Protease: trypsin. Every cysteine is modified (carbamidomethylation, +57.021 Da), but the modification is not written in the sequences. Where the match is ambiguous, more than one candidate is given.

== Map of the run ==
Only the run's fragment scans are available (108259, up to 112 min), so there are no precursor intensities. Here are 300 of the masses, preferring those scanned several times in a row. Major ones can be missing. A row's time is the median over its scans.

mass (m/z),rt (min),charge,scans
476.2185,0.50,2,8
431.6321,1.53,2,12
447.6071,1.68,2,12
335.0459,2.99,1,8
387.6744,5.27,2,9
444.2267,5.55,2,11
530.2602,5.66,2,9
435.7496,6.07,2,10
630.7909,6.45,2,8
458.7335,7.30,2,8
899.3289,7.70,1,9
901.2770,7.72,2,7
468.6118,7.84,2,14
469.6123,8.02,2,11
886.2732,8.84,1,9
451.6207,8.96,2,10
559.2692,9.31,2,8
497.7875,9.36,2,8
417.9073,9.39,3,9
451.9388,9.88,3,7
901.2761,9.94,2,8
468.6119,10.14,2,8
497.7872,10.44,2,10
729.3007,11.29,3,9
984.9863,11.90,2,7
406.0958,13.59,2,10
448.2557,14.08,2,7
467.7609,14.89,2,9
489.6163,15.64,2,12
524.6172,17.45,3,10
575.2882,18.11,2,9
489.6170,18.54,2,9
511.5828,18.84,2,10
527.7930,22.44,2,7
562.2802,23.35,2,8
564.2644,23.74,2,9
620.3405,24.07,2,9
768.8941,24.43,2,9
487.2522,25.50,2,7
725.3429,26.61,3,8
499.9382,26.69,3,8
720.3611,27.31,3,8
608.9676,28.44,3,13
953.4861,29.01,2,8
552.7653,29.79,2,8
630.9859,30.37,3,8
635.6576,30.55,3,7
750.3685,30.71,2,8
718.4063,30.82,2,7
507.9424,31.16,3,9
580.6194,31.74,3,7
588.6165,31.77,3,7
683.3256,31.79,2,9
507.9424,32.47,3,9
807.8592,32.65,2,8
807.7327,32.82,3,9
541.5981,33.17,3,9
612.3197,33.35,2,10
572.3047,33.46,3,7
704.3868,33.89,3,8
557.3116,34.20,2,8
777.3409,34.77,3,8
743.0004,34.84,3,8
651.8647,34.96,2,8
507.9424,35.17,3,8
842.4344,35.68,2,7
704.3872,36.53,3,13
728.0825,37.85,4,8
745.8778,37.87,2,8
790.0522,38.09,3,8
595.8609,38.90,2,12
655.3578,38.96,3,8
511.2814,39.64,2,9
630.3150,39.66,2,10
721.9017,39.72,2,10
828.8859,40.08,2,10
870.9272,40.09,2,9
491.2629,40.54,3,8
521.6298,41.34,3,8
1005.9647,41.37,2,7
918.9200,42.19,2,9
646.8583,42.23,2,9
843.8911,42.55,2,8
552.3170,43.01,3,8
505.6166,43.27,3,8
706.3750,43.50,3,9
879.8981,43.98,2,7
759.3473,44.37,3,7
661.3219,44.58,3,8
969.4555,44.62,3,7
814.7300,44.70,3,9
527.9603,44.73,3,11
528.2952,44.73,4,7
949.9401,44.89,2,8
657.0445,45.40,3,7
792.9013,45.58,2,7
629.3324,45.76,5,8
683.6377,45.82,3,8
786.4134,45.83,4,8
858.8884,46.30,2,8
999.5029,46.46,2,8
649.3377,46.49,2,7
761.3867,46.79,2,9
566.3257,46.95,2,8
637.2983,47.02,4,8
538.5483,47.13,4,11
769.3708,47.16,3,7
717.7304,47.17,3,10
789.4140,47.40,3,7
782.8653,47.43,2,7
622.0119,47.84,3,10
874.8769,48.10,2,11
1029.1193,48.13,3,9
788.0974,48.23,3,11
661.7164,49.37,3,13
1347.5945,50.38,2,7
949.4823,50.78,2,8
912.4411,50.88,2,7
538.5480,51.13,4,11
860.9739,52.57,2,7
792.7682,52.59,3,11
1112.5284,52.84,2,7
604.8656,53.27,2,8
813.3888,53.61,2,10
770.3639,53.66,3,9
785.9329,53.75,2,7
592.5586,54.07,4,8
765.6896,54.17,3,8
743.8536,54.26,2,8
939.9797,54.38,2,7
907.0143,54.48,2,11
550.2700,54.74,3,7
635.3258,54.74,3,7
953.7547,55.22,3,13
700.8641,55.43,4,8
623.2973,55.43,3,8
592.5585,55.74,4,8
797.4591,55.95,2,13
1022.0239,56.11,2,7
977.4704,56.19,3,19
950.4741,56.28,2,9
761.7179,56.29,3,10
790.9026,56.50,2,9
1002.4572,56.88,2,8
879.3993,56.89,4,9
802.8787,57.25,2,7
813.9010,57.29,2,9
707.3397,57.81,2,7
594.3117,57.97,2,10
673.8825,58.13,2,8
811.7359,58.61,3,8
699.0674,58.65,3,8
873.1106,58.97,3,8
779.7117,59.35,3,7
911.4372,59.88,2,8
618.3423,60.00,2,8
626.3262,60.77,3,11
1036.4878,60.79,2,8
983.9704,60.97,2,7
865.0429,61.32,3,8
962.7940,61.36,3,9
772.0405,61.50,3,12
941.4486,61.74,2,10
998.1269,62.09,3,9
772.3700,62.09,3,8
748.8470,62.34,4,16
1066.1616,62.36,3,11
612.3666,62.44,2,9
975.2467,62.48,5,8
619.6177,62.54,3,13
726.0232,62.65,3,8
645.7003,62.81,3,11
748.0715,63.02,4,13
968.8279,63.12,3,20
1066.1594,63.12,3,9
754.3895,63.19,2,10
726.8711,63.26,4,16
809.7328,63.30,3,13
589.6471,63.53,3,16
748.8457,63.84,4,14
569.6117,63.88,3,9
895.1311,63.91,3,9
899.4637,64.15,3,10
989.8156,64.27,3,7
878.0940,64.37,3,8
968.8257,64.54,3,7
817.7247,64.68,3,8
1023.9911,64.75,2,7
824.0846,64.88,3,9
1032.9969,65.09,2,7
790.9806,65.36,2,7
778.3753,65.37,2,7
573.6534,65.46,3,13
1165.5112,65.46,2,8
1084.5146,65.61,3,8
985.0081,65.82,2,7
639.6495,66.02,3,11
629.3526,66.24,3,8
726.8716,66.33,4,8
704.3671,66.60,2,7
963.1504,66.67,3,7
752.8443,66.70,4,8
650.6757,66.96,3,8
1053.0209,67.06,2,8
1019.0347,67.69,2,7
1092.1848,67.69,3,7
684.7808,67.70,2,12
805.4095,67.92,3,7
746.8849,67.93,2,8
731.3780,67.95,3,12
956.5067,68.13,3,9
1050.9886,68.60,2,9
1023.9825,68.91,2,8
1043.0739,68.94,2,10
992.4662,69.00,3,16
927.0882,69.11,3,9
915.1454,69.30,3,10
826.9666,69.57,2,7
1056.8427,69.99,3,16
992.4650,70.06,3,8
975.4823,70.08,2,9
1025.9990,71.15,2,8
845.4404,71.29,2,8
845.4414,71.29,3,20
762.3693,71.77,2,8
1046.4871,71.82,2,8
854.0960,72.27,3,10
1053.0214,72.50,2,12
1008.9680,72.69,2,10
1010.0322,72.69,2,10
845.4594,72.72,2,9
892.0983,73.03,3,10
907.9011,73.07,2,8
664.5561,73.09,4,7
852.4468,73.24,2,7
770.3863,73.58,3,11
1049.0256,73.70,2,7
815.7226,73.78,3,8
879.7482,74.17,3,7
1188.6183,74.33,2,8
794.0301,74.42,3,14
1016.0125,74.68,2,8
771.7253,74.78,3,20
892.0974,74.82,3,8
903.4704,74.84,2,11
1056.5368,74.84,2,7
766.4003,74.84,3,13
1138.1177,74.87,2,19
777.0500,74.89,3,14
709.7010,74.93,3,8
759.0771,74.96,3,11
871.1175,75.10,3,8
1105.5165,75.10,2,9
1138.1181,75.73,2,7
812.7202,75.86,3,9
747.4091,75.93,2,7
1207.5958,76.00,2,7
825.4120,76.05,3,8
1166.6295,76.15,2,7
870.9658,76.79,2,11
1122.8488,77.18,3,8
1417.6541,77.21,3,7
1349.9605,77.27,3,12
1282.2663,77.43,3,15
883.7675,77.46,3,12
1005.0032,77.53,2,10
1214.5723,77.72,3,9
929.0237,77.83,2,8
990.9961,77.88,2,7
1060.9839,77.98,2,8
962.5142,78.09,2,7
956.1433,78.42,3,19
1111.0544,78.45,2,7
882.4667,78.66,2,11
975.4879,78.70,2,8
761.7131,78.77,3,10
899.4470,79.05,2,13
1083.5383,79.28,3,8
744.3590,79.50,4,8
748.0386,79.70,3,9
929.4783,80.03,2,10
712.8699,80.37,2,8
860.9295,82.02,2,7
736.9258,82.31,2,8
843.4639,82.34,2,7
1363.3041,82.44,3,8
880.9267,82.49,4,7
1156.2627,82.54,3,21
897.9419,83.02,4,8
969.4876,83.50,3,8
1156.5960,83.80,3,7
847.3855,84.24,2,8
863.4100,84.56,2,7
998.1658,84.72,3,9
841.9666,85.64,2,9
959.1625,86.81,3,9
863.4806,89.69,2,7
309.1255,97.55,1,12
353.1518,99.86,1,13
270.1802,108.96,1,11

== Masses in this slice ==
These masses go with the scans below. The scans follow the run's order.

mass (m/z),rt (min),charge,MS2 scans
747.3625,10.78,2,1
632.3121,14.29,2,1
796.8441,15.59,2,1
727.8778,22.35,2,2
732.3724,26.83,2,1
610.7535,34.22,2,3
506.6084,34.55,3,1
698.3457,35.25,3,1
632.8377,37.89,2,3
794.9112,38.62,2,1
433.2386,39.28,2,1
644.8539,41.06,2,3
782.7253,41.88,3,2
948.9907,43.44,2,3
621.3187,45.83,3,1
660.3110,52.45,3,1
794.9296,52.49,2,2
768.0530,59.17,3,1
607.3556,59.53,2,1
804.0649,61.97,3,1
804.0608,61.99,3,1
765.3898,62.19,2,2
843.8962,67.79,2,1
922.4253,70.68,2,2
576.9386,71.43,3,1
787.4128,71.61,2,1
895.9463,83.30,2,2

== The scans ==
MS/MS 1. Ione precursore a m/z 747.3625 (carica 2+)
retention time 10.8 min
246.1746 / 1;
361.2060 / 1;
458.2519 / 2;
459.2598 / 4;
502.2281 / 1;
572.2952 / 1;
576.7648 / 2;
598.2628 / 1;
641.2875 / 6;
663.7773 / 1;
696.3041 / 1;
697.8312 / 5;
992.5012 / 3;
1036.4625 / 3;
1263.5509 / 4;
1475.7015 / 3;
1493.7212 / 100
Identified fragments: y2 +VK = 246.1746 | y3 +D = 361.2060 | y4 +P = 458.2519 | y5 +N = 572.2952 | y8 +YKE = 992.5012 | y9^2+ +C = 576.7648 | y10^2+ +E = 641.2875 | y11^2+ +I = 697.8312 | b4 = 502.2281 | b8 = 1036.4625 | y10-H2O = 1263.5509 | p = 1493.7212
Potential peptides:
1. VIECYKENPDVK | 0.99

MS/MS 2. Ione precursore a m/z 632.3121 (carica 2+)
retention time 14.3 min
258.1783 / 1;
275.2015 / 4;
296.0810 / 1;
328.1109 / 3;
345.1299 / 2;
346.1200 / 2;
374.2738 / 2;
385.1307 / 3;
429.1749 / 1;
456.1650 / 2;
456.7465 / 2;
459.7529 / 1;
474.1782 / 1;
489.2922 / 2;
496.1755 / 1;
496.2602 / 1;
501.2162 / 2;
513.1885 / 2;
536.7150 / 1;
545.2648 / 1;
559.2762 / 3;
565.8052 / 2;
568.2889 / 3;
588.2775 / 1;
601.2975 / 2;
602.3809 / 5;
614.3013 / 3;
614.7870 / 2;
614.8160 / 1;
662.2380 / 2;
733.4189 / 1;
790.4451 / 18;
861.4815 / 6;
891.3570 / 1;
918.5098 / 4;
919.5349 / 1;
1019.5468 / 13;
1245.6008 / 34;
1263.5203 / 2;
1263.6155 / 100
Identified fragments: y2 +KK = 275.2015 | y3 +V = 374.2738 | y4 +D = 489.2922 | y5 +L = 602.3809 | y6 +M = 733.4189 | y7 +G = 790.4451 | y8 +A = 861.4815 | y9 +G = 918.5098 | y9^2+ = 459.7529 | y10 +T = 1019.5468 | b3 +EDT = 346.1200 | b5 +GA = 474.1782 | b7 +GM = 662.2380 | y2-NH3 = 258.1783 | y11-NH3^2+ = 559.2762 | b3-H2O = 328.1109 | b4-H2O = 385.1307 | b5-H2O = 456.1650 | b6-H2O = 513.1885 | p = 1263.6155
Potential peptides:
1. EDTGAGMLDVKK | 0.99

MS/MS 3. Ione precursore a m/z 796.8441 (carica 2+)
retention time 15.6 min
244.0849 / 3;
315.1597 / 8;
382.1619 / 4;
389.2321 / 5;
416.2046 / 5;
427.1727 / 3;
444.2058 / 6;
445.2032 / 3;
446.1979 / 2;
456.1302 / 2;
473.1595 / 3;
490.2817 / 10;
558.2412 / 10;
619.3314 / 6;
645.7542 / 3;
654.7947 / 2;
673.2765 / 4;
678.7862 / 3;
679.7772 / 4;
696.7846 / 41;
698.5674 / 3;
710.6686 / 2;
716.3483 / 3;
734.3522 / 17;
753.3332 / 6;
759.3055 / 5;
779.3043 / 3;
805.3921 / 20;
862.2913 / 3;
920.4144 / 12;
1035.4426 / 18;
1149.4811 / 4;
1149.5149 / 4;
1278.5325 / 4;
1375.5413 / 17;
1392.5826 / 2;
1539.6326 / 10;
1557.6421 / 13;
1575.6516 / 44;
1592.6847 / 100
Identified fragments: y3 +EIK = 389.2321 | y4 +T = 490.2817 | y5 +E = 619.3314 | y6 +D = 734.3522 | y7 +A = 805.3921 | y8 +D = 920.4144 | y9 +D = 1035.4426 | y10 +N = 1149.4811 | y11 +E = 1278.5325 | y12 +N = 1392.5826 | y12^2+ = 696.7846 | y13^2+ +L = 753.3332 | b3 +SLN = 315.1597 | b4 +E = 444.2058 | b5 +N = 558.2412 | b6 +D = 673.2765 | y6-H2O = 716.3483 | y12-NH3 = 1375.5413 | b4-NH3 = 427.1727 | p = 1592.6847 | int. NEND = 473.1595
Potential peptides:
1. SLNENDDADETEIK | 0.99

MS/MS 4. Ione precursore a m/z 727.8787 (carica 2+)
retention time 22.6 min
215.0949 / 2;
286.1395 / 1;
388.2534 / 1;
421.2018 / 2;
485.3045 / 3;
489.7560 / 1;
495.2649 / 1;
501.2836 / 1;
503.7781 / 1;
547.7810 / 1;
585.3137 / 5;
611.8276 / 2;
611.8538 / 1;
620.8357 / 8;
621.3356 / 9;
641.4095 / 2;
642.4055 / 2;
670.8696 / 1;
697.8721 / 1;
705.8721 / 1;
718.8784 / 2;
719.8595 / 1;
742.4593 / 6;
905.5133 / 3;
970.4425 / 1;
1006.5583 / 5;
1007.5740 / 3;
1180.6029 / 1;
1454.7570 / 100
Identified fragments: y3 +LQK = 388.2534 | y4 +P = 485.3045 | y5 +R = 641.4095 | y6 +T = 742.4593 | y7 +Y = 905.5133 | y8 +T = 1006.5583 | y8^2+ = 503.7781 | y9^2+ +Y = 585.3137 | y10^2+ +A = 620.8357 | b3 +DVA = 286.1395 | b8 = 970.4425 | b10 +PL = 1180.6029 | y8-NH3^2+ = 495.2649 | y10-H2O^2+ = 611.8276 | p-H2O^2+ = 718.8784 | p = 1454.7570 | y10^2+ isotope = 621.3356
Potential peptides:
1. DVAYTYTRPLQK | 0.99

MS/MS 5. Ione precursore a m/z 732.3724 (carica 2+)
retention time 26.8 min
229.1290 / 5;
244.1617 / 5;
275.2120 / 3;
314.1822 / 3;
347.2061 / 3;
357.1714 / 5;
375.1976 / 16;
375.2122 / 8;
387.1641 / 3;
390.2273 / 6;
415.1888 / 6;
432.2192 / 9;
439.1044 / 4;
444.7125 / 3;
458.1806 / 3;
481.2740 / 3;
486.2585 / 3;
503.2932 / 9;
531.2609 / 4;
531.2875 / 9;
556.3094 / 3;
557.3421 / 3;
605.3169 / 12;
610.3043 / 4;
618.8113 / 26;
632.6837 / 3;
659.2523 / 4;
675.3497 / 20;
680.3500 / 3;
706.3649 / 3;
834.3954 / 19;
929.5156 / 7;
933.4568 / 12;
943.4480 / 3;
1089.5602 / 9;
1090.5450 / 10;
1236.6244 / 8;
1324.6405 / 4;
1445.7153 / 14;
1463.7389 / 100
Identified fragments: y2 +KK = 275.2120 | y3 +D = 390.2273 | y5 +TN = 605.3169 | y7 +ND = 834.3954 | y8 +V = 933.4568 | y10 +GV = 1089.5602 | y11 +F = 1236.6244 | y11^2+ = 618.8113 | y12^2+ +L = 675.3497 | b3 +NLF = 375.1976 | b4 +G = 432.2192 | b5 +V = 531.2875 | y4-H2O = 486.2585 | y11-NH3^2+ = 610.3043 | b4-NH3 = 415.1888 | b9-NH3 = 943.4480 | a3 = 347.2061 | a5 = 503.2932 | p = 1463.7389
Potential peptides:
1. NLFGVVNDTNDKK | 0.99

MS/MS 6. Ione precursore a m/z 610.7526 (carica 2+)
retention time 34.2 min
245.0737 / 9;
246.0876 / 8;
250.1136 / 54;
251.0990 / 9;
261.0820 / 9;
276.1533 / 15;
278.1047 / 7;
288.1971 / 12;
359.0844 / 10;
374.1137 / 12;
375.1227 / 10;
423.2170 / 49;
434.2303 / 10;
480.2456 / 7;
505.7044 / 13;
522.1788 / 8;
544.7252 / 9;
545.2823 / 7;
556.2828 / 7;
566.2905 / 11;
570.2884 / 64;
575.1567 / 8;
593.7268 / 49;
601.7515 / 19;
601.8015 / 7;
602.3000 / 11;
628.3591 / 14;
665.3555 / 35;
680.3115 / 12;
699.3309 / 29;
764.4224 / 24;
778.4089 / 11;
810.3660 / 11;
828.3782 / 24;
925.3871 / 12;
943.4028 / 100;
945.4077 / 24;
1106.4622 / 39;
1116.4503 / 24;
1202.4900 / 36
Identified fragments: y2 +EK = 276.1533 | y3 +F = 423.2170 | y4 +F = 570.2884 | y5 +E = 699.3309 | y6 +E = 828.3782 | y7 +D = 943.4028 | y8 +Y = 1106.4622 | b4 = 522.1788 | y6-H2O = 810.3660 | y7-H2O = 925.3871 | y8-H2O^2+ = 544.7252 | b2-NH3 = 261.0820 | b3-H2O = 375.1227 | a2 = 250.1136 | p-H2O^2+ = 601.7515 | int. DE = 245.0737
Potential peptides:
1. NYDEEFFEK | 0.99

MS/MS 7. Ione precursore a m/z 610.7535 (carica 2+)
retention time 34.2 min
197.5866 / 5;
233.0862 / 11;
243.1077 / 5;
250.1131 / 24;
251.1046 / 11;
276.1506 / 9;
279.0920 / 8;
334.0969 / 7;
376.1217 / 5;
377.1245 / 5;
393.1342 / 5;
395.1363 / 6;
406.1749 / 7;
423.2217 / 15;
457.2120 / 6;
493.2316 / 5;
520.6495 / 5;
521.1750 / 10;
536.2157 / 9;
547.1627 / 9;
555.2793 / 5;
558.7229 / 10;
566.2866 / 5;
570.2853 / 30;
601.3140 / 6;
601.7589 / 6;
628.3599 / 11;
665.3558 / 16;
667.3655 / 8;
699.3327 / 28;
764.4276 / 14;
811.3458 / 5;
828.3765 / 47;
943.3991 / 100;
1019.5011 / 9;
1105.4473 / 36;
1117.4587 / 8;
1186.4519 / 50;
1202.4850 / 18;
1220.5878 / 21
The same precursor as scan 6 and at about the same time. Shared peaks include scan 6's y2, y3, y4, y5, y6 and y7.
Identified fragments: y2 +EK = 276.1506 | y3 +F = 423.2217 | y4 +F = 570.2853 | y5 +E = 699.3327 | y6 +E = 828.3765 | y7 +D = 943.3991 | b3 +NYD = 393.1342 | y6-NH3 = 811.3458 | y6-NH3^2+ = 406.1749 | a2 = 250.1131 | p-H2O^2+ = 601.7589
Potential peptides:
1. NYDEEFFEK | 0.99

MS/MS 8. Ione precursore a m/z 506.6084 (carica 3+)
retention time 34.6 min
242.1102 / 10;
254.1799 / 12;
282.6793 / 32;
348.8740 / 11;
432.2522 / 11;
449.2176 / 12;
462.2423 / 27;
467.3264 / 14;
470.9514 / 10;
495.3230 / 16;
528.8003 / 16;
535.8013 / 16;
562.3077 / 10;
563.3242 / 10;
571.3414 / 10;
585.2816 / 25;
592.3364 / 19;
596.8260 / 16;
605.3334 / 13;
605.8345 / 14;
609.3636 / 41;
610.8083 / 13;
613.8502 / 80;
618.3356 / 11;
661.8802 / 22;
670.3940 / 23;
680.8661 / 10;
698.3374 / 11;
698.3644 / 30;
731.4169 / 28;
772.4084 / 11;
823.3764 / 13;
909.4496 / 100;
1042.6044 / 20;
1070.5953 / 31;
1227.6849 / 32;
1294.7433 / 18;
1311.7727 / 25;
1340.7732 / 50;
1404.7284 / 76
Identified fragments: y5 = 585.2816 | y6 +L = 698.3644 | y8 +PN = 909.4496 | y13 = 1404.7284 | b5 = 495.3230 | b6 +N = 609.3636 | b10 = 1070.5953 | b10^2+ = 535.8013 | b12^2+ +VG = 613.8502 | b13^2+ +I = 670.3940 | b6-NH3 = 592.3364 | b12-NH3^2+ = 605.3334 | b13-NH3^2+ = 661.8802 | a5 = 467.3264 | a10 = 1042.6044 | int. PNLH = 462.2423 | b12-NH3^2+ isotope = 605.8345
Potential peptides:
1. LGKPVNPNLHVGIC | 0.99

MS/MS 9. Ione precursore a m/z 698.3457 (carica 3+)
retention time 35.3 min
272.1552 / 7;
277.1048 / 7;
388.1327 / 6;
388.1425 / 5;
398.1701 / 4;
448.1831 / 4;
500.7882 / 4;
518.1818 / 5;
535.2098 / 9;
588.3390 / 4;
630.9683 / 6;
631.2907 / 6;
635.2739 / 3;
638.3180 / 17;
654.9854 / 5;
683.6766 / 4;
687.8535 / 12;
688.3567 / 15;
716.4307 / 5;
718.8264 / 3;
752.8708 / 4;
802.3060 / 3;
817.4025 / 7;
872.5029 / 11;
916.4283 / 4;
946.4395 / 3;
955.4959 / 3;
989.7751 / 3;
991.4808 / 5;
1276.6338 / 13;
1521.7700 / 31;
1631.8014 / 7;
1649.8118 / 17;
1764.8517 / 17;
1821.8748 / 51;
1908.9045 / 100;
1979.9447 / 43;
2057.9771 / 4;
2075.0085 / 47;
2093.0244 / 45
Identified fragments: y5 = 588.3390 | y6 +K = 716.4307 | y9^2+ +QGV = 500.7882 | y11^2+ +CD = 638.3180 | y12^2+ +V = 687.8535 | y13 +F = 1521.7700 | y14 +Q = 1649.8118 | y15 +D = 1764.8517 | y16 +G = 1821.8748 | y17 +S = 1908.9045 | y18 +A = 1979.9447 | b3 +IAS = 272.1552 | y13-NH3^2+ = 752.8708 | y14-H2O = 1631.8014 | y17-NH3^2+ = 946.4395 | p = 2093.0244 | int. SGDQ = 388.1425 | int. GDQF = 448.1831 | y12^2+ isotope = 688.3567
Potential peptides:
1. IASGDQFVCDQGVKDNIVK | 0.99

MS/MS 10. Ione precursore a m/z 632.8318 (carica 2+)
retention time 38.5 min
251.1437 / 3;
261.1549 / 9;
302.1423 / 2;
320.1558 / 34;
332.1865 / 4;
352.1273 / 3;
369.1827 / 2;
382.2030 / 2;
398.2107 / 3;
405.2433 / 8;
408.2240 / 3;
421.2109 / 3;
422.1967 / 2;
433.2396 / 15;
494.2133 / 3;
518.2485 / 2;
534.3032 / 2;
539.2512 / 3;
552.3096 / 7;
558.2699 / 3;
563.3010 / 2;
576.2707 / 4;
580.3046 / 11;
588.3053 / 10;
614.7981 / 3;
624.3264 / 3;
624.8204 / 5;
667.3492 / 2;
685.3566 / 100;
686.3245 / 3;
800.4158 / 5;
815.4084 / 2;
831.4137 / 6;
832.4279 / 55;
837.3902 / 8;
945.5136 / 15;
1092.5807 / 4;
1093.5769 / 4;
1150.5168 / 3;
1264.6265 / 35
Identified fragments: y6 = 588.3053 | y7 +P = 685.3566 | y8 +F = 832.4279 | y9 +I = 945.5136 | y10 +F = 1092.5807 | b3 +TAF = 320.1558 | b4 +I = 433.2396 | b5 +F = 580.3046 | y8-NH3 = 815.4084 | b3-H2O = 302.1423 | a4 = 405.2433 | a5 = 552.3096 | p-NH3^2+ = 624.3264 | int. FIF = 408.2240 | int. PGQGAQ = 539.2512 | y10 isotope = 1093.5769
Potential peptides:
1. TAFIFPGQGAQK | 0.90

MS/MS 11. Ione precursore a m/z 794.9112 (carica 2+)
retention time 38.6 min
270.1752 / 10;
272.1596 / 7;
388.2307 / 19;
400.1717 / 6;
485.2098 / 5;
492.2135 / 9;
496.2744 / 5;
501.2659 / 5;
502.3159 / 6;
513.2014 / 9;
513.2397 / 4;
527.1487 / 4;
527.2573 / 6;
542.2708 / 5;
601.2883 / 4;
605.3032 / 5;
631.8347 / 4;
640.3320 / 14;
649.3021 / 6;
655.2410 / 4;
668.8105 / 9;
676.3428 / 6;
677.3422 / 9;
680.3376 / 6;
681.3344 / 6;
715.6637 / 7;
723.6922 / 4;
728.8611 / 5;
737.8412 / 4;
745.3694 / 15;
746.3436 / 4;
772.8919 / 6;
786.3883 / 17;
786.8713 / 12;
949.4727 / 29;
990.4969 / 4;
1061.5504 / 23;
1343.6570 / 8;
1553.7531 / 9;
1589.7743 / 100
Identified fragments: y4 = 492.2135 | y5 +L = 605.3032 | y6 +A = 676.3428 | y9 +SSV = 949.4727 | y13^2+ = 681.3344 | y14^2+ +Q = 745.3694 | b5 = 527.2573 | b6 +I = 640.3320 | b13 = 1343.6570 | p-NH3^2+ = 786.3883
Potential peptides:
1. VQNGQISSVALMDAR | 0.99

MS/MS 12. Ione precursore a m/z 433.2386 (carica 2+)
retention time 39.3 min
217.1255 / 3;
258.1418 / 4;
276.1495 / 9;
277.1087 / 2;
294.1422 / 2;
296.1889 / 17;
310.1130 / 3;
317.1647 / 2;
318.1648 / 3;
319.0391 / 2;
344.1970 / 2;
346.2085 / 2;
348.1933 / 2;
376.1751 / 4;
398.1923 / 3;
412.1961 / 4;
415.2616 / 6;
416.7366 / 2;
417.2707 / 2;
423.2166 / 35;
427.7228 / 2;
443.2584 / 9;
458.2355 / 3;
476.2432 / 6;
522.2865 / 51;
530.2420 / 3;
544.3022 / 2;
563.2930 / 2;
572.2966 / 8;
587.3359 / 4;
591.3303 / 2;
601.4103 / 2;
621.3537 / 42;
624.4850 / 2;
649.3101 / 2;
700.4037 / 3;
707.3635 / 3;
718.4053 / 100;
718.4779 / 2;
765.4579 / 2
Identified fragments: y2 +EK = 276.1495 | y3 +F = 423.2166 | y4 +V = 522.2865 | y5 +V = 621.3537 | y6 +P = 718.4053 | b3 +FPV = 344.1970 | b4 +V = 443.2584 | y2-H2O = 258.1418 | y6-H2O = 700.4037 | int. VVF = 346.2085
Potential peptides:
1. FPVVFEK | 0.80

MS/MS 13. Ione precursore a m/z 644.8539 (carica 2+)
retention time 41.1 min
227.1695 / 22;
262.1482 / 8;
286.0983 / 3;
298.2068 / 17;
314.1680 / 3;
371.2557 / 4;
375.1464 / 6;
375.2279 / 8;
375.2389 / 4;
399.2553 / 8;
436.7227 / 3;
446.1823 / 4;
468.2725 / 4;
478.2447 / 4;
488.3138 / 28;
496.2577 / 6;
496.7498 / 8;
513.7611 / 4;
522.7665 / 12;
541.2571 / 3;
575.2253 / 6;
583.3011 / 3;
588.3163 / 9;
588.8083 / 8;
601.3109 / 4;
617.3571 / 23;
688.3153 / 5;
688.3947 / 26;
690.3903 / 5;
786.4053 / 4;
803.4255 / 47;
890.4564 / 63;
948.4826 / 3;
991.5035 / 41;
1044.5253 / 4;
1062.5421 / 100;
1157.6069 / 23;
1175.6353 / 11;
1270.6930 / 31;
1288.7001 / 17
Identified fragments: y2 +SR = 262.1482 | y3 +L = 375.2389 | y4 +L = 488.3138 | y5 +E = 617.3571 | y6 +A = 688.3947 | y7 +D = 803.4255 | y8 +S = 890.4564 | y9 +T = 991.5035 | y9^2+ = 496.2577 | y10 +A = 1062.5421 | y11 +L = 1175.6353 | y11^2+ = 588.3163 | b3 +ILA = 298.2068 | b4 +T = 399.2553 | b6 +SD = 601.3109 | y7-NH3 = 786.4053 | y8-H2O^2+ = 436.7227 | y10-H2O = 1044.5253 | y10-H2O^2+ = 522.7665 | y11-H2O = 1157.6069 | b5-H2O = 468.2725 | b6-H2O = 583.3011 | p = 1288.7001 | int. AEL = 314.1680
Potential peptides:
1. ILATSDAELLSR | 0.99

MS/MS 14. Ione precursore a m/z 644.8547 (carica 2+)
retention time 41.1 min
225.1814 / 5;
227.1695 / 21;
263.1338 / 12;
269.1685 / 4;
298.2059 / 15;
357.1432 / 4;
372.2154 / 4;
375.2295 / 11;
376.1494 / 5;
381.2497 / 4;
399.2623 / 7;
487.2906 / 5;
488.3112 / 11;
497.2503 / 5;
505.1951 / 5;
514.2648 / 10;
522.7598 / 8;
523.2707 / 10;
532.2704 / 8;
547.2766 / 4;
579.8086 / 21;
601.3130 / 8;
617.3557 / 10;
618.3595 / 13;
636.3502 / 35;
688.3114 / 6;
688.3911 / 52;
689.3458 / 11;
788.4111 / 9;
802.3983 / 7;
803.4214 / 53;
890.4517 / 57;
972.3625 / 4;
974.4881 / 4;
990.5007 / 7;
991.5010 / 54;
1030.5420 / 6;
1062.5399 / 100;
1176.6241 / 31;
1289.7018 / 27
The same precursor as scan 13 and at about the same time. Recurring here: that scan's y3, y4, y5, y6, y7, y8, y9 and y10.
Identified fragments: y3 +LSR = 375.2295 | y4 +L = 488.3112 | y5 +E = 617.3557 | y6 +A = 688.3911 | y7 +D = 803.4214 | y8 +S = 890.4517 | y9 +T = 991.5010 | y10 +A = 1062.5399 | b2 +IL = 227.1695 | b3 +A = 298.2059 | b4 +T = 399.2623 | b6 +SD = 601.3130 | y9-NH3 = 974.4881 | y10-H2O^2+ = 522.7598 | y11-NH3^2+ = 579.8086 | b4-H2O = 381.2497 | p-NH3^2+ = 636.3502
Potential peptides:
1. ILATSDAELLSR | 0.99

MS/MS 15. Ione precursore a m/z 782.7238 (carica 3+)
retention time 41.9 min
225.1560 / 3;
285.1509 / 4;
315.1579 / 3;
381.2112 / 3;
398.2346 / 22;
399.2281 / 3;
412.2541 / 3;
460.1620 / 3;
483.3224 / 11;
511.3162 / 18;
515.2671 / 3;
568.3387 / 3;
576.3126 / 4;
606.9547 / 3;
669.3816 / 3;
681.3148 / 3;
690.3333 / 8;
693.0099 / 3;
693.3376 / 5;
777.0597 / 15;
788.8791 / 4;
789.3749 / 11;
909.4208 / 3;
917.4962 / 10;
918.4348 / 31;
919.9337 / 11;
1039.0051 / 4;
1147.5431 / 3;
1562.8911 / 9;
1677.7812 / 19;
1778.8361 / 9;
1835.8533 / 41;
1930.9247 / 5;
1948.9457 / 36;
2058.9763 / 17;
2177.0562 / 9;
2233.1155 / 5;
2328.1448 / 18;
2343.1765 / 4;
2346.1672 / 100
Identified fragments: y6 = 690.3333 | y8 +VK = 917.4962 | y15^2+ = 788.8791 | y16 +T = 1677.7812 | y17 +T = 1778.8361 | y18 +G = 1835.8533 | y18^2+ = 918.4348 | y19 +L = 1948.9457 | y20^2+ +Q = 1039.0051 | y22 +GV = 2233.1155 | b4 = 398.2346 | b5 +L = 511.3162 | b6 +G = 568.3387 | b7 +T = 669.3816 | y9-NH3^2+ = 515.2671 | y18-H2O^2+ = 909.4208 | y19-H2O = 1930.9247 | y20-H2O = 2058.9763 | b4-NH3 = 381.2112 | a5 = 483.3224 | p-NH3^3+ = 777.0597 | p = 2346.1672
Potential peptides:
1. IGVQLGTTGDADATEVKDATVER | 0.90

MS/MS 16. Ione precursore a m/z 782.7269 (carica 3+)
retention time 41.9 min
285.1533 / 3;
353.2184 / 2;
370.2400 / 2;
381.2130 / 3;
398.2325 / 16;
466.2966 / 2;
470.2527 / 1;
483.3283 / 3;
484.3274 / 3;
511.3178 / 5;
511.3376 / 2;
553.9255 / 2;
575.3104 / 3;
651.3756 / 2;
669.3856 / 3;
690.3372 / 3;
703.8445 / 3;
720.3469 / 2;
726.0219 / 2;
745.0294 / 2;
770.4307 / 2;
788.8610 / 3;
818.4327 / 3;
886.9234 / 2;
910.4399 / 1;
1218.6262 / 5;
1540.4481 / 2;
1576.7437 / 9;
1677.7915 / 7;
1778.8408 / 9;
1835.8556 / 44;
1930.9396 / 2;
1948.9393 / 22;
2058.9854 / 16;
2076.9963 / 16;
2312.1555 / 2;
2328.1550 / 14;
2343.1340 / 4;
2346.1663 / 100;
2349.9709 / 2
The same precursor as scan 15 and at about the same time. Shared peaks include that scan's b5, b7, y6, y15^2+, y16, y17, y18 and y19.
Identified fragments: y5 = 575.3104 | y6 +D = 690.3372 | y7 +K = 818.4327 | y11 = 1218.6262 | y15 = 1576.7437 | y15^2+ = 788.8610 | y16 +T = 1677.7915 | y17 +T = 1778.8408 | y18 +G = 1835.8556 | y19 +L = 1948.9393 | y20 +Q = 2076.9963 | y21^3+ +V = 726.0219 | y22^3+ +G = 745.0294 | b4 = 398.2325 | b5 +L = 511.3178 | b7 +GT = 669.3856 | b8 +T = 770.4307 | y19-H2O = 1930.9396 | y20-H2O = 2058.9854 | b4-NH3 = 381.2130 | b7-H2O = 651.3756 | a4 = 370.2400 | a5 = 483.3283 | p = 2346.1663 | int. GVQ = 285.1533
Potential peptides:
1. IGVQLGTTGDADATEVKDATVER | 0.90

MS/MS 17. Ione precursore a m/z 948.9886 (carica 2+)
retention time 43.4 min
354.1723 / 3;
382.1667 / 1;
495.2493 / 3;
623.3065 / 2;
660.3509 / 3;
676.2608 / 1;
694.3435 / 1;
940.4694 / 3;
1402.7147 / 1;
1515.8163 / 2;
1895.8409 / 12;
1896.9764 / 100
Identified fragments: y6 = 660.3509 | y13 = 1402.7147 | b4 = 382.1667 | b5 +I = 495.2493 | b6 +Q = 623.3065 | b7 +A = 694.3435 | a4 = 354.1723 | p-NH3^2+ = 940.4694
Potential peptides:
1. [Gln->pyro-Glu]-QGNVIQANPGFKPSSEIK | 0.90

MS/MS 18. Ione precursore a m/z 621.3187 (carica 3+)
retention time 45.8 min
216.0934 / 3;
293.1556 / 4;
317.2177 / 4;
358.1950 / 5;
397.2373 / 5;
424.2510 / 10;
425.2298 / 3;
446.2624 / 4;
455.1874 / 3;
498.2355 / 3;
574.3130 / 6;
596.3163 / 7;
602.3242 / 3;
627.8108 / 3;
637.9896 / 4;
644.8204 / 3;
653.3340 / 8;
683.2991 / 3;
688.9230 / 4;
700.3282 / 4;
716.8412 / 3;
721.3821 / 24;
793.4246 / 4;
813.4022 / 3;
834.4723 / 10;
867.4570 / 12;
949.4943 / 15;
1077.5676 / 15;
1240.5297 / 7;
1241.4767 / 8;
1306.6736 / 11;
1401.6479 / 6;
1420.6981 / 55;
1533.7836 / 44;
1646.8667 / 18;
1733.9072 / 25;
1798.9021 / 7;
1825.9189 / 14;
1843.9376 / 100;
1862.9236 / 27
Identified fragments: y3 +GIK = 317.2177 | y4 +E = 446.2624 | y5 +Q = 574.3130 | y6 +F = 721.3821 | y7 +L = 834.4723 | y8 +D = 949.4943 | y10^2+ +NK = 596.3163 | y11^2+ +N = 653.3340 | y12 +D = 1420.6981 | y13 +I = 1533.7836 | y14 +I = 1646.8667 | y15 +S = 1733.9072 | y15^2+ = 867.4570 | b11^2+ = 644.8204 | b4-H2O = 424.2510
Potential peptides:
1. QSIIDNNKDLFQEGIK | 0.99

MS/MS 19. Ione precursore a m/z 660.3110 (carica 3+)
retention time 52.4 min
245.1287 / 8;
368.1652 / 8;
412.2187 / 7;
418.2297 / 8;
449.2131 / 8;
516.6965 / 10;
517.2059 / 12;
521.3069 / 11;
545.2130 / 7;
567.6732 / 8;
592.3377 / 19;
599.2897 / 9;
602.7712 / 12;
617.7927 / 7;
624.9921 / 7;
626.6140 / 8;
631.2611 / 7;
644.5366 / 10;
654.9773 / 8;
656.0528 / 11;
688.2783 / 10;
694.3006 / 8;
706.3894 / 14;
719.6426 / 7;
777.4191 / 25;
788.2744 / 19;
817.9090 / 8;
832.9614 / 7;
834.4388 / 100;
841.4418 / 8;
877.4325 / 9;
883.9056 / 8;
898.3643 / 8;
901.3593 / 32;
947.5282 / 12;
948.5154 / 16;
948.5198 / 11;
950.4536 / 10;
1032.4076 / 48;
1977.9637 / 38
Identified fragments: y5 = 521.3069 | y6 +A = 592.3377 | y7 +N = 706.3894 | y8 +A = 777.4191 | y9 +G = 834.4388 | y10 +L = 947.5282 | b7 = 788.2744 | b8 +L = 901.3593 | b9 +M = 1032.4076 | b9^2+ = 516.6965 | b13^2+ = 694.3006 | int. LM = 245.1287
Potential peptides:
1. EYGHEGDLMLGANAAGFVK | 0.90

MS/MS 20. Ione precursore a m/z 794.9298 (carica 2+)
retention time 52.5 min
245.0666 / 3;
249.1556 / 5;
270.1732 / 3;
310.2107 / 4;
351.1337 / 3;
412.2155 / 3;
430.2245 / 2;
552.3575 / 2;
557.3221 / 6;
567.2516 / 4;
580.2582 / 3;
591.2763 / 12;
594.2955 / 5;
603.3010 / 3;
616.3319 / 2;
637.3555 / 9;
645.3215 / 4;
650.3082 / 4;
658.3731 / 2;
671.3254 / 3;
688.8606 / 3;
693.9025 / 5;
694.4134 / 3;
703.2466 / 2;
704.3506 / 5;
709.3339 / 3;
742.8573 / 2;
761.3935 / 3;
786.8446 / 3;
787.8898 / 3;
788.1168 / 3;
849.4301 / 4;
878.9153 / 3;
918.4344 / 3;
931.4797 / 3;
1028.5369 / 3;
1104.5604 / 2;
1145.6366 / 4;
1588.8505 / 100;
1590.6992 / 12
Identified fragments: y5 = 591.2763 | y6 +L = 704.3506 | y7 +G = 761.3935 | y9 +GL = 931.4797 | y11 +LT = 1145.6366 | y12^2+ +K = 637.3555 | y13^2+ +I = 693.9025 | b5 = 557.3221 | b6 +T = 658.3731 | p = 1588.8505
Potential peptides:
1. SDIKLTGLGLPSEMK | 0.99

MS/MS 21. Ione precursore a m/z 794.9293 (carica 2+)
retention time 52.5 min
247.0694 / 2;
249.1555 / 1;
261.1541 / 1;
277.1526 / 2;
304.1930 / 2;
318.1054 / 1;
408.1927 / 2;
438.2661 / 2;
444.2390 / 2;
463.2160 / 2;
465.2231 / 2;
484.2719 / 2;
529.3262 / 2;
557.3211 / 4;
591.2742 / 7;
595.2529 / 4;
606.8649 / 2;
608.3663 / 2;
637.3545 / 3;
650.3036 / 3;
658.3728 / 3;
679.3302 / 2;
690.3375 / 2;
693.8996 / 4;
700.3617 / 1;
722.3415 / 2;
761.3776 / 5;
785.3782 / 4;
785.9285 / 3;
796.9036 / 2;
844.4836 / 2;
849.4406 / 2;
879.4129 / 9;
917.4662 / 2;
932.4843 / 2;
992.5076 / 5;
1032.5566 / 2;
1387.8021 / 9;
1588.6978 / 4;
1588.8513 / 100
Same precursor as scan 20 and at about the same time. Recurring here: that scan's b5, b6, y5, y7, y12^2+ and y13^2+.
Identified fragments: y5 = 591.2742 | y7 +GL = 761.3776 | y12^2+ = 637.3545 | y13^2+ +I = 693.8996 | b4 = 444.2390 | b5 +L = 557.3211 | b6 +T = 658.3728 | a5 = 529.3262 | p-H2O^2+ = 785.9285 | p = 1588.8513
Potential peptides:
1. SDIKLTGLGLPSEMK | 0.99

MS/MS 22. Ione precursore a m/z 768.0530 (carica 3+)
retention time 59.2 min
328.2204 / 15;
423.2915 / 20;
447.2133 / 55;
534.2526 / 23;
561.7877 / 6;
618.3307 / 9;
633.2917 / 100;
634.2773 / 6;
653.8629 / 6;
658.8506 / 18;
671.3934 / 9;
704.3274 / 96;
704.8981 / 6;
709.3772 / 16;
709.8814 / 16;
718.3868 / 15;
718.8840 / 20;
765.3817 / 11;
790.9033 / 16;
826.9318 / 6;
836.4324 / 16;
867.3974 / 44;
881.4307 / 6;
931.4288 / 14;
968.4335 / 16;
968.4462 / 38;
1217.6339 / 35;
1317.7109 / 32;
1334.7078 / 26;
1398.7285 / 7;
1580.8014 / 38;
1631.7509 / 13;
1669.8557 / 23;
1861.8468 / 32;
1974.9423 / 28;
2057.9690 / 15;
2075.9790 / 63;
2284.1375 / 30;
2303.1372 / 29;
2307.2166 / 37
Identified fragments: y5 = 447.2133 | y6 +W = 633.2917 | y7 +A = 704.3274 | y8 +Y = 867.3974 | y9 +T = 968.4462 | y10^2+ +V = 534.2526 | y15 = 1631.7509 | y17 +TE = 1861.8468 | y17^2+ = 931.4288 | y18 +L = 1974.9423 | y19 +T = 2075.9790 | b3 +ILT = 328.2204 | b6 +LTE = 671.3934 | b11^2+ = 618.3307 | b12 +V = 1334.7078 | b13^2+ +T = 718.3868 | b15 +YA = 1669.8557 | y19-H2O = 2057.9690 | b4-H2O = 423.2915 | b11-H2O = 1217.6339 | b12-NH3 = 1317.7109 | b12-H2O^2+ = 658.8506 | b13-H2O^2+ = 709.3772 | b13-NH3^2+ = 709.8814 | b14-H2O = 1580.8014 | b14-H2O^2+ = 790.9033 | b15-NH3^2+ = 826.9318 | b13^2+ isotope = 718.8840
Potential peptides:
1. ILTLTEGKDYTVTYAWGADGK | 0.99

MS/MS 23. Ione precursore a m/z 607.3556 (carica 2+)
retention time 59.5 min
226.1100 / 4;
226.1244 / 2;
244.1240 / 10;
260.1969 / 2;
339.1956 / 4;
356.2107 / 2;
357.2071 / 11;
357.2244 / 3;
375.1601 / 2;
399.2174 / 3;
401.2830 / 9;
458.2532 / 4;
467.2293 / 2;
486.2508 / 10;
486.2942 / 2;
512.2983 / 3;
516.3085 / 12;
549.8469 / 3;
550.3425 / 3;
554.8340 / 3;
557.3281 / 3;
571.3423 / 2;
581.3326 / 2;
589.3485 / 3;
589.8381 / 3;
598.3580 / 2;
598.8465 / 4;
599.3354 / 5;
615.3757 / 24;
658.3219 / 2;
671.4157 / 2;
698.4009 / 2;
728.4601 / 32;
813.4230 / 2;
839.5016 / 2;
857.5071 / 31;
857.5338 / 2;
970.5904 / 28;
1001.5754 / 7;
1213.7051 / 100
Identified fragments: y3 +ILR = 401.2830 | y4 +D = 516.3085 | y5 +V = 615.3757 | y6 +L = 728.4601 | y7 +E = 857.5071 | y8 +L = 970.5904 | y9^2+ +K = 549.8469 | b2 +DK = 244.1240 | b3 +L = 357.2071 | b4 +E = 486.2508 | b5 +L = 599.3354 | b6 +V = 698.4009 | b7 +D = 813.4230 | y7-H2O = 839.5016 | b3-H2O = 339.1956 | a4 = 458.2532 | a5 = 571.3423 | p-H2O^2+ = 598.3580 | p-NH3^2+ = 598.8465 | p = 1213.7051
Potential peptides:
1. DKLELVDILR | 0.99

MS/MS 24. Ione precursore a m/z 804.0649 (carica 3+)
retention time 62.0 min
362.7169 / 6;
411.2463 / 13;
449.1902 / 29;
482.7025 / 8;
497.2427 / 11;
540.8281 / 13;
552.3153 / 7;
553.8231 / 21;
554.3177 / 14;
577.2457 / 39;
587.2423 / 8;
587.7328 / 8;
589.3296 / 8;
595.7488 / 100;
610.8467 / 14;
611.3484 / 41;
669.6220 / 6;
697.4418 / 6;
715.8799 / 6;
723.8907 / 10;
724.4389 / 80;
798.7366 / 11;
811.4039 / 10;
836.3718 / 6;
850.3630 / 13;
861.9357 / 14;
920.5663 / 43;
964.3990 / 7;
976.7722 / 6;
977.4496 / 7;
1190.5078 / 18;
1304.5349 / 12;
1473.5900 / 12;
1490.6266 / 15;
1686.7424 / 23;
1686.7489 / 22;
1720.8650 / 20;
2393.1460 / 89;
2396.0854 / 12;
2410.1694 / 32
Identified fragments: y3 +CNR = 449.1902 | y4 +Q = 577.2457 | y6 +CI = 850.3630 | y7 +N = 964.3990 | y7^2+ = 482.7025 | y9 +PE = 1190.5078 | y9^2+ = 595.7488 | b6 = 611.3484 | b11^2+ = 610.8467 | b13^2+ +PE = 723.8907 | b15 +NC = 1720.8650 | y9-NH3^2+ = 587.2423 | p = 2410.1694
Potential peptides:
1. RGIAVNVPVWQPENCIQCNR | 0.90

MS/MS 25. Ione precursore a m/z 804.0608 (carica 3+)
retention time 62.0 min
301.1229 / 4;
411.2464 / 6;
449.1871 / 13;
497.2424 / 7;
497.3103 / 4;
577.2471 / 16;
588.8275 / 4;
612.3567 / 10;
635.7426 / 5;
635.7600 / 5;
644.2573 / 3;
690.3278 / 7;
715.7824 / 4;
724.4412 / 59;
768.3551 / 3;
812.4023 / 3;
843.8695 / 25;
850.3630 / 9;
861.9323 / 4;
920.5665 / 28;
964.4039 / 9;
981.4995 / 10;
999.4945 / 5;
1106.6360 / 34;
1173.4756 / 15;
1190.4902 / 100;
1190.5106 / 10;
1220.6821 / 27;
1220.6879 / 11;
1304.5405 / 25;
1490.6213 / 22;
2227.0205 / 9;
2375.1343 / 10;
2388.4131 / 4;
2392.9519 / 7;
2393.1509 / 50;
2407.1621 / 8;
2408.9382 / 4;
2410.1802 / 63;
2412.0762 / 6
Same precursor as scan 24 and at about the same time. Shared peaks include scan 24's y3, y4, y6, y7 and y9.
Identified fragments: y3 +CNR = 449.1871 | y4 +Q = 577.2471 | y5 +I = 690.3278 | y6 +C = 850.3630 | y7 +N = 964.4039 | y9 +PE = 1190.5106 | b5 = 497.3103 | b11 = 1220.6879 | b17^2+ = 981.4995 | y9-NH3 = 1173.4756 | p = 2410.1802
Potential peptides:
1. RGIAVNVPVWQPENCIQCNR | 0.90

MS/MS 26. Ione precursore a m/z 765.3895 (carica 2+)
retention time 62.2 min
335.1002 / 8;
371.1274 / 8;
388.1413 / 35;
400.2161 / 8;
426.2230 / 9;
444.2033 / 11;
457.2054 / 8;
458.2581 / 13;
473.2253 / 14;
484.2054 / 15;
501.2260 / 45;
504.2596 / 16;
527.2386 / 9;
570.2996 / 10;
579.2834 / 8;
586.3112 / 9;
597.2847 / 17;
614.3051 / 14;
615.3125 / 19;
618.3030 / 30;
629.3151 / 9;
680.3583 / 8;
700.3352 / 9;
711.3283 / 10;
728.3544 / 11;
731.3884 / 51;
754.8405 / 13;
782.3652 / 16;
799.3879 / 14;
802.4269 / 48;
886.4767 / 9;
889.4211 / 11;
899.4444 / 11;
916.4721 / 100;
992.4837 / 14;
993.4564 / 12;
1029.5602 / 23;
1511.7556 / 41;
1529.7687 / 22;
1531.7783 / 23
Identified fragments: y4 = 504.2596 | y5 +N = 618.3030 | y6 +I = 731.3884 | y7 +A = 802.4269 | y8 +N = 916.4721 | y9 +L = 1029.5602 | b4 = 388.1413 | b5 +L = 501.2260 | b6 +L = 614.3051 | b7 +N = 728.3544 | b8 +A = 799.3879 | y8-NH3 = 899.4444 | b5-NH3 = 484.2054 | b6-NH3 = 597.2847 | b7-NH3 = 711.3283 | b8-NH3 = 782.3652 | a6 = 586.3112 | p = 1529.7687 | int. NTDL = 444.2033
Potential peptides:
1. GNTDLLNAINDEIK | 0.99

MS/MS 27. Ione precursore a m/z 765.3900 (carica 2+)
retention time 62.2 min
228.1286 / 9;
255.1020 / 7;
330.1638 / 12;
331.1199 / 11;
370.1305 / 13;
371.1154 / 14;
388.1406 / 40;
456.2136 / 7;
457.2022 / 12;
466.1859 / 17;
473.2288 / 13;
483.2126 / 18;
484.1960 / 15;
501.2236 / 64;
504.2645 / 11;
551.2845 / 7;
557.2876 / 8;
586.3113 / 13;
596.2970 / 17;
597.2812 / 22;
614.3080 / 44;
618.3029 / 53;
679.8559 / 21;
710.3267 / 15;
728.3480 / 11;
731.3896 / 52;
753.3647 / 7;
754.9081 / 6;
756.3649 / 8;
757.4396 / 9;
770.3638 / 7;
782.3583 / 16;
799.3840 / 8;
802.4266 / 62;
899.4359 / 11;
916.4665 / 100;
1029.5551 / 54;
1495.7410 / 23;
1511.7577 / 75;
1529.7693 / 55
The same precursor as scan 26 and at about the same time. Recurring here: that scan's b7, b8, y4, y5, y6, y7, y8 and y9.
Identified fragments: y4 = 504.2645 | y5 +N = 618.3029 | y6 +I = 731.3896 | y7 +A = 802.4266 | y8 +N = 916.4665 | y9 +L = 1029.5551 | y12^2+ +TDL = 679.8559 | b4 = 388.1406 | b5 +L = 501.2236 | b6 +L = 614.3080 | b7 +N = 728.3480 | b8 +A = 799.3840 | y8-NH3 = 899.4359 | b3-H2O = 255.1020 | b4-H2O = 370.1305 | b4-NH3 = 371.1154 | b5-H2O = 483.2126 | b5-NH3 = 484.1960 | b6-H2O = 596.2970 | b6-NH3 = 597.2812 | b7-H2O = 710.3267 | b8-NH3 = 782.3583 | a5 = 473.2288 | a6 = 586.3113 | p = 1529.7693 | int. TDL = 330.1638 | int. NTD = 331.1199
Potential peptides:
1. GNTDLLNAINDEIK | 0.99

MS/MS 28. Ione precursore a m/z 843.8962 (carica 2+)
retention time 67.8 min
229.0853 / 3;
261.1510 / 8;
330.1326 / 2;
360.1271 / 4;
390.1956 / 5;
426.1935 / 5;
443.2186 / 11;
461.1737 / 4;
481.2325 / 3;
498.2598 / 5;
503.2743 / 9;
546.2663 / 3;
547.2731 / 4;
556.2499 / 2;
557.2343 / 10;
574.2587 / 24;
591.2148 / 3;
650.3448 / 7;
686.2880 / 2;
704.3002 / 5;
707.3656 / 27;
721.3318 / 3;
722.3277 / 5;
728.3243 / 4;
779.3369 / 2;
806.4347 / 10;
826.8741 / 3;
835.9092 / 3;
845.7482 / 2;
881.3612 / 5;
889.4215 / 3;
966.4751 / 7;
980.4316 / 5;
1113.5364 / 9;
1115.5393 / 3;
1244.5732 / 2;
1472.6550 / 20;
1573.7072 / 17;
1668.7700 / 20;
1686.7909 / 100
Identified fragments: y3 +GGK = 261.1510 | y4 +E = 390.1956 | y5 +L = 503.2743 | y6 +F = 650.3448 | y7 +G = 707.3656 | y8 +V = 806.4347 | y9 +C = 966.4751 | y10 +F = 1113.5364 | y11 +M = 1244.5732 | y13 +NN = 1472.6550 | y14 +T = 1573.7072 | b4 = 443.2186 | b5 +M = 574.2587 | b6 +F = 721.3318 | b7 +C = 881.3612 | b8 +V = 980.4316 | y13-NH3^2+ = 728.3243 | b4-NH3 = 426.1935 | b5-H2O = 556.2499 | b5-NH3 = 557.2343 | b6-NH3 = 704.3002 | a5 = 546.2663 | p = 1686.7909
Potential peptides:
1. ITNNMFCVGFLEGGK | 0.99

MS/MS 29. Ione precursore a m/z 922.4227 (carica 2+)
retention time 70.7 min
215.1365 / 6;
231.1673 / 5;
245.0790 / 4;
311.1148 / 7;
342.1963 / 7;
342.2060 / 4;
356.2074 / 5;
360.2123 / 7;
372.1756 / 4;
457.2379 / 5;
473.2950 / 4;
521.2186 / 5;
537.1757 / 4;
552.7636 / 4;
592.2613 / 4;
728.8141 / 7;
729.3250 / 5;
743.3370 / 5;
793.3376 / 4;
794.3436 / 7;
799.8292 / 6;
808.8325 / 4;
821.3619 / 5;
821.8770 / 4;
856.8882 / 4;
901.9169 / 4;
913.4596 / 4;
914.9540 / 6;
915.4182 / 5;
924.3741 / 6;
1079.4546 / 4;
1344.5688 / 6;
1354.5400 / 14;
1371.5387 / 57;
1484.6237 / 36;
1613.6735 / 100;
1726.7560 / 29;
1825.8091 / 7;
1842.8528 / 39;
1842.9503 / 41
Identified fragments: y2 +LV = 231.1673 | y3 +E = 360.2123 | y4 +I = 473.2950 | b4 = 537.1757 | b9 = 1079.4546 | b11 +YE = 1371.5387 | b12 +I = 1484.6237 | b13 +E = 1613.6735 | b14 +L = 1726.7560 | y3-H2O = 342.2060 | y14-NH3^2+ = 856.8882 | b11-NH3 = 1354.5400 | int. EIE = 372.1756 | int. LDYE = 521.2186
Potential peptides:
1. NFCDEKGLDYEIELV | 0.85

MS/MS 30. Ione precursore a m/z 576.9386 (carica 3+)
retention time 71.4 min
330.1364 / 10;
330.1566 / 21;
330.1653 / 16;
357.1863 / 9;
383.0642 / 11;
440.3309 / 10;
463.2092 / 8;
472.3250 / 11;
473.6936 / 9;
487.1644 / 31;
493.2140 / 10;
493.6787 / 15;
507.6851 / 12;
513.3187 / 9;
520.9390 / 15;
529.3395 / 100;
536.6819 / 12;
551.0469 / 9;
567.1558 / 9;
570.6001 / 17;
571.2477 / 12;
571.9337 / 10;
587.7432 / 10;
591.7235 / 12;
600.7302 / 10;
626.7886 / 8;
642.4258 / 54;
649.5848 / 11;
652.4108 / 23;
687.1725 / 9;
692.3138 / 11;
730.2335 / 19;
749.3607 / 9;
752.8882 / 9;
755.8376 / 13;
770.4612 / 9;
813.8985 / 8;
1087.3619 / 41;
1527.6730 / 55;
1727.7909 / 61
Identified fragments: no assignments
Potential peptides: no confident match

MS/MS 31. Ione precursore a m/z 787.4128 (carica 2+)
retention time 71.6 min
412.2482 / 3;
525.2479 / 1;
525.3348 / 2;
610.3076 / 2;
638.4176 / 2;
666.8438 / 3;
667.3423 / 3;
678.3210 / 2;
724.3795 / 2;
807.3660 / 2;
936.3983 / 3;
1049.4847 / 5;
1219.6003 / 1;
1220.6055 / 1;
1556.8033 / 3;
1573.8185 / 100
Identified fragments: y5 = 678.3210 | y6 +E = 807.3660 | y7 +E = 936.3983 | y8 +L = 1049.4847 | y8^2+ = 525.2479 | y10 +GL = 1219.6003 | y10^2+ = 610.3076 | y11^2+ +L = 666.8438 | b5 = 412.2482 | b6 +L = 525.3348 | b7 +L = 638.4176 | p = 1573.8185 | y11^2+ isotope = 667.3423 | y10 isotope = 1220.6055
Potential peptides:
1. AGLLGLLEEMRDEK | 0.99

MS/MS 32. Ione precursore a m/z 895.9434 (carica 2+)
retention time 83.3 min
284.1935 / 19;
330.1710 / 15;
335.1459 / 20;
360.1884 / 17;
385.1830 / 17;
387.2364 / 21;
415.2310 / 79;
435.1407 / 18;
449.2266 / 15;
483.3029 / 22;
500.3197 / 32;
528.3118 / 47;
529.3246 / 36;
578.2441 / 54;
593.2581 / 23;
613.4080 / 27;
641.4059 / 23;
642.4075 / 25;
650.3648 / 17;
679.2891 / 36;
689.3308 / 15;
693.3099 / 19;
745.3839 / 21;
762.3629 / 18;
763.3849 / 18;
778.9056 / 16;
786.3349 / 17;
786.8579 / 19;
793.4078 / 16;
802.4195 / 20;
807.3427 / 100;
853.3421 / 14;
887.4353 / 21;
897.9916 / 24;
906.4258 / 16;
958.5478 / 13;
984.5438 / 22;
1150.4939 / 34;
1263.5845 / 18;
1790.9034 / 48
Identified fragments: y2 +CR = 335.1459 | y4 +GW = 578.2441 | y5 +T = 679.2891 | y6 +Q = 807.3427 | y7 +V = 906.4258 | y9 +DE = 1150.4939 | y10 +I = 1263.5845 | y12^2+ +LL = 745.3839 | b4 = 415.2310 | b5 +L = 528.3118 | b6 +I = 641.4059 | b9 +DEV = 984.5438 | y13-NH3^2+ = 793.4078 | a5 = 500.3197 | a6 = 613.4080 | p-NH3^2+ = 887.4353
Potential peptides:
1. GMLLLIDEVQTGWCR | 0.99

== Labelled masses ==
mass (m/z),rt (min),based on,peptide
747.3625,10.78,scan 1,VIECYKENPDVK
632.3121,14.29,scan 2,EDTGAGMLDVKK
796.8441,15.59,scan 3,SLNENDDADETEIK
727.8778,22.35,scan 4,DVAYTYTRPLQK
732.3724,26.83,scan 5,NLFGVVNDTNDKK
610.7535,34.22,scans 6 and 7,NYDEEFFEK
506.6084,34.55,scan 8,LGKPVNPNLHVGIC
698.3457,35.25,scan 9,IASGDQFVCDQGVKDNIVK
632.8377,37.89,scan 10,TAFIFPGQGAQK
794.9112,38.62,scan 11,VQNGQISSVALMDAR
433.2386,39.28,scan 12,FPVVFEK (uncertain)
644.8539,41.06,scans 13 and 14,ILATSDAELLSR
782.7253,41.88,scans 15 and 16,IGVQLGTTGDADATEVKDATVER
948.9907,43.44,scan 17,[Gln->pyro-Glu]-QGNVIQANPGFKPSSEIK
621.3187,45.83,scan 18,QSIIDNNKDLFQEGIK
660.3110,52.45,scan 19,EYGHEGDLMLGANAAGFVK
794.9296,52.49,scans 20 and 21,SDIKLTGLGLPSEMK
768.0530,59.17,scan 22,ILTLTEGKDYTVTYAWGADGK
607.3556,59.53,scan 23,DKLELVDILR
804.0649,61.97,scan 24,RGIAVNVPVWQPENCIQCNR
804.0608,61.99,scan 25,RGIAVNVPVWQPENCIQCNR
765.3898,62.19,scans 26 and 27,GNTDLLNAINDEIK
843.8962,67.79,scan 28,ITNNMFCVGFLEGGK
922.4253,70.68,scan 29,NFCDEKGLDYEIELV
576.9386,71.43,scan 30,no label
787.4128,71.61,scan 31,AGLLGLLEEMRDEK
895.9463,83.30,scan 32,GMLLLIDEVQTGWCR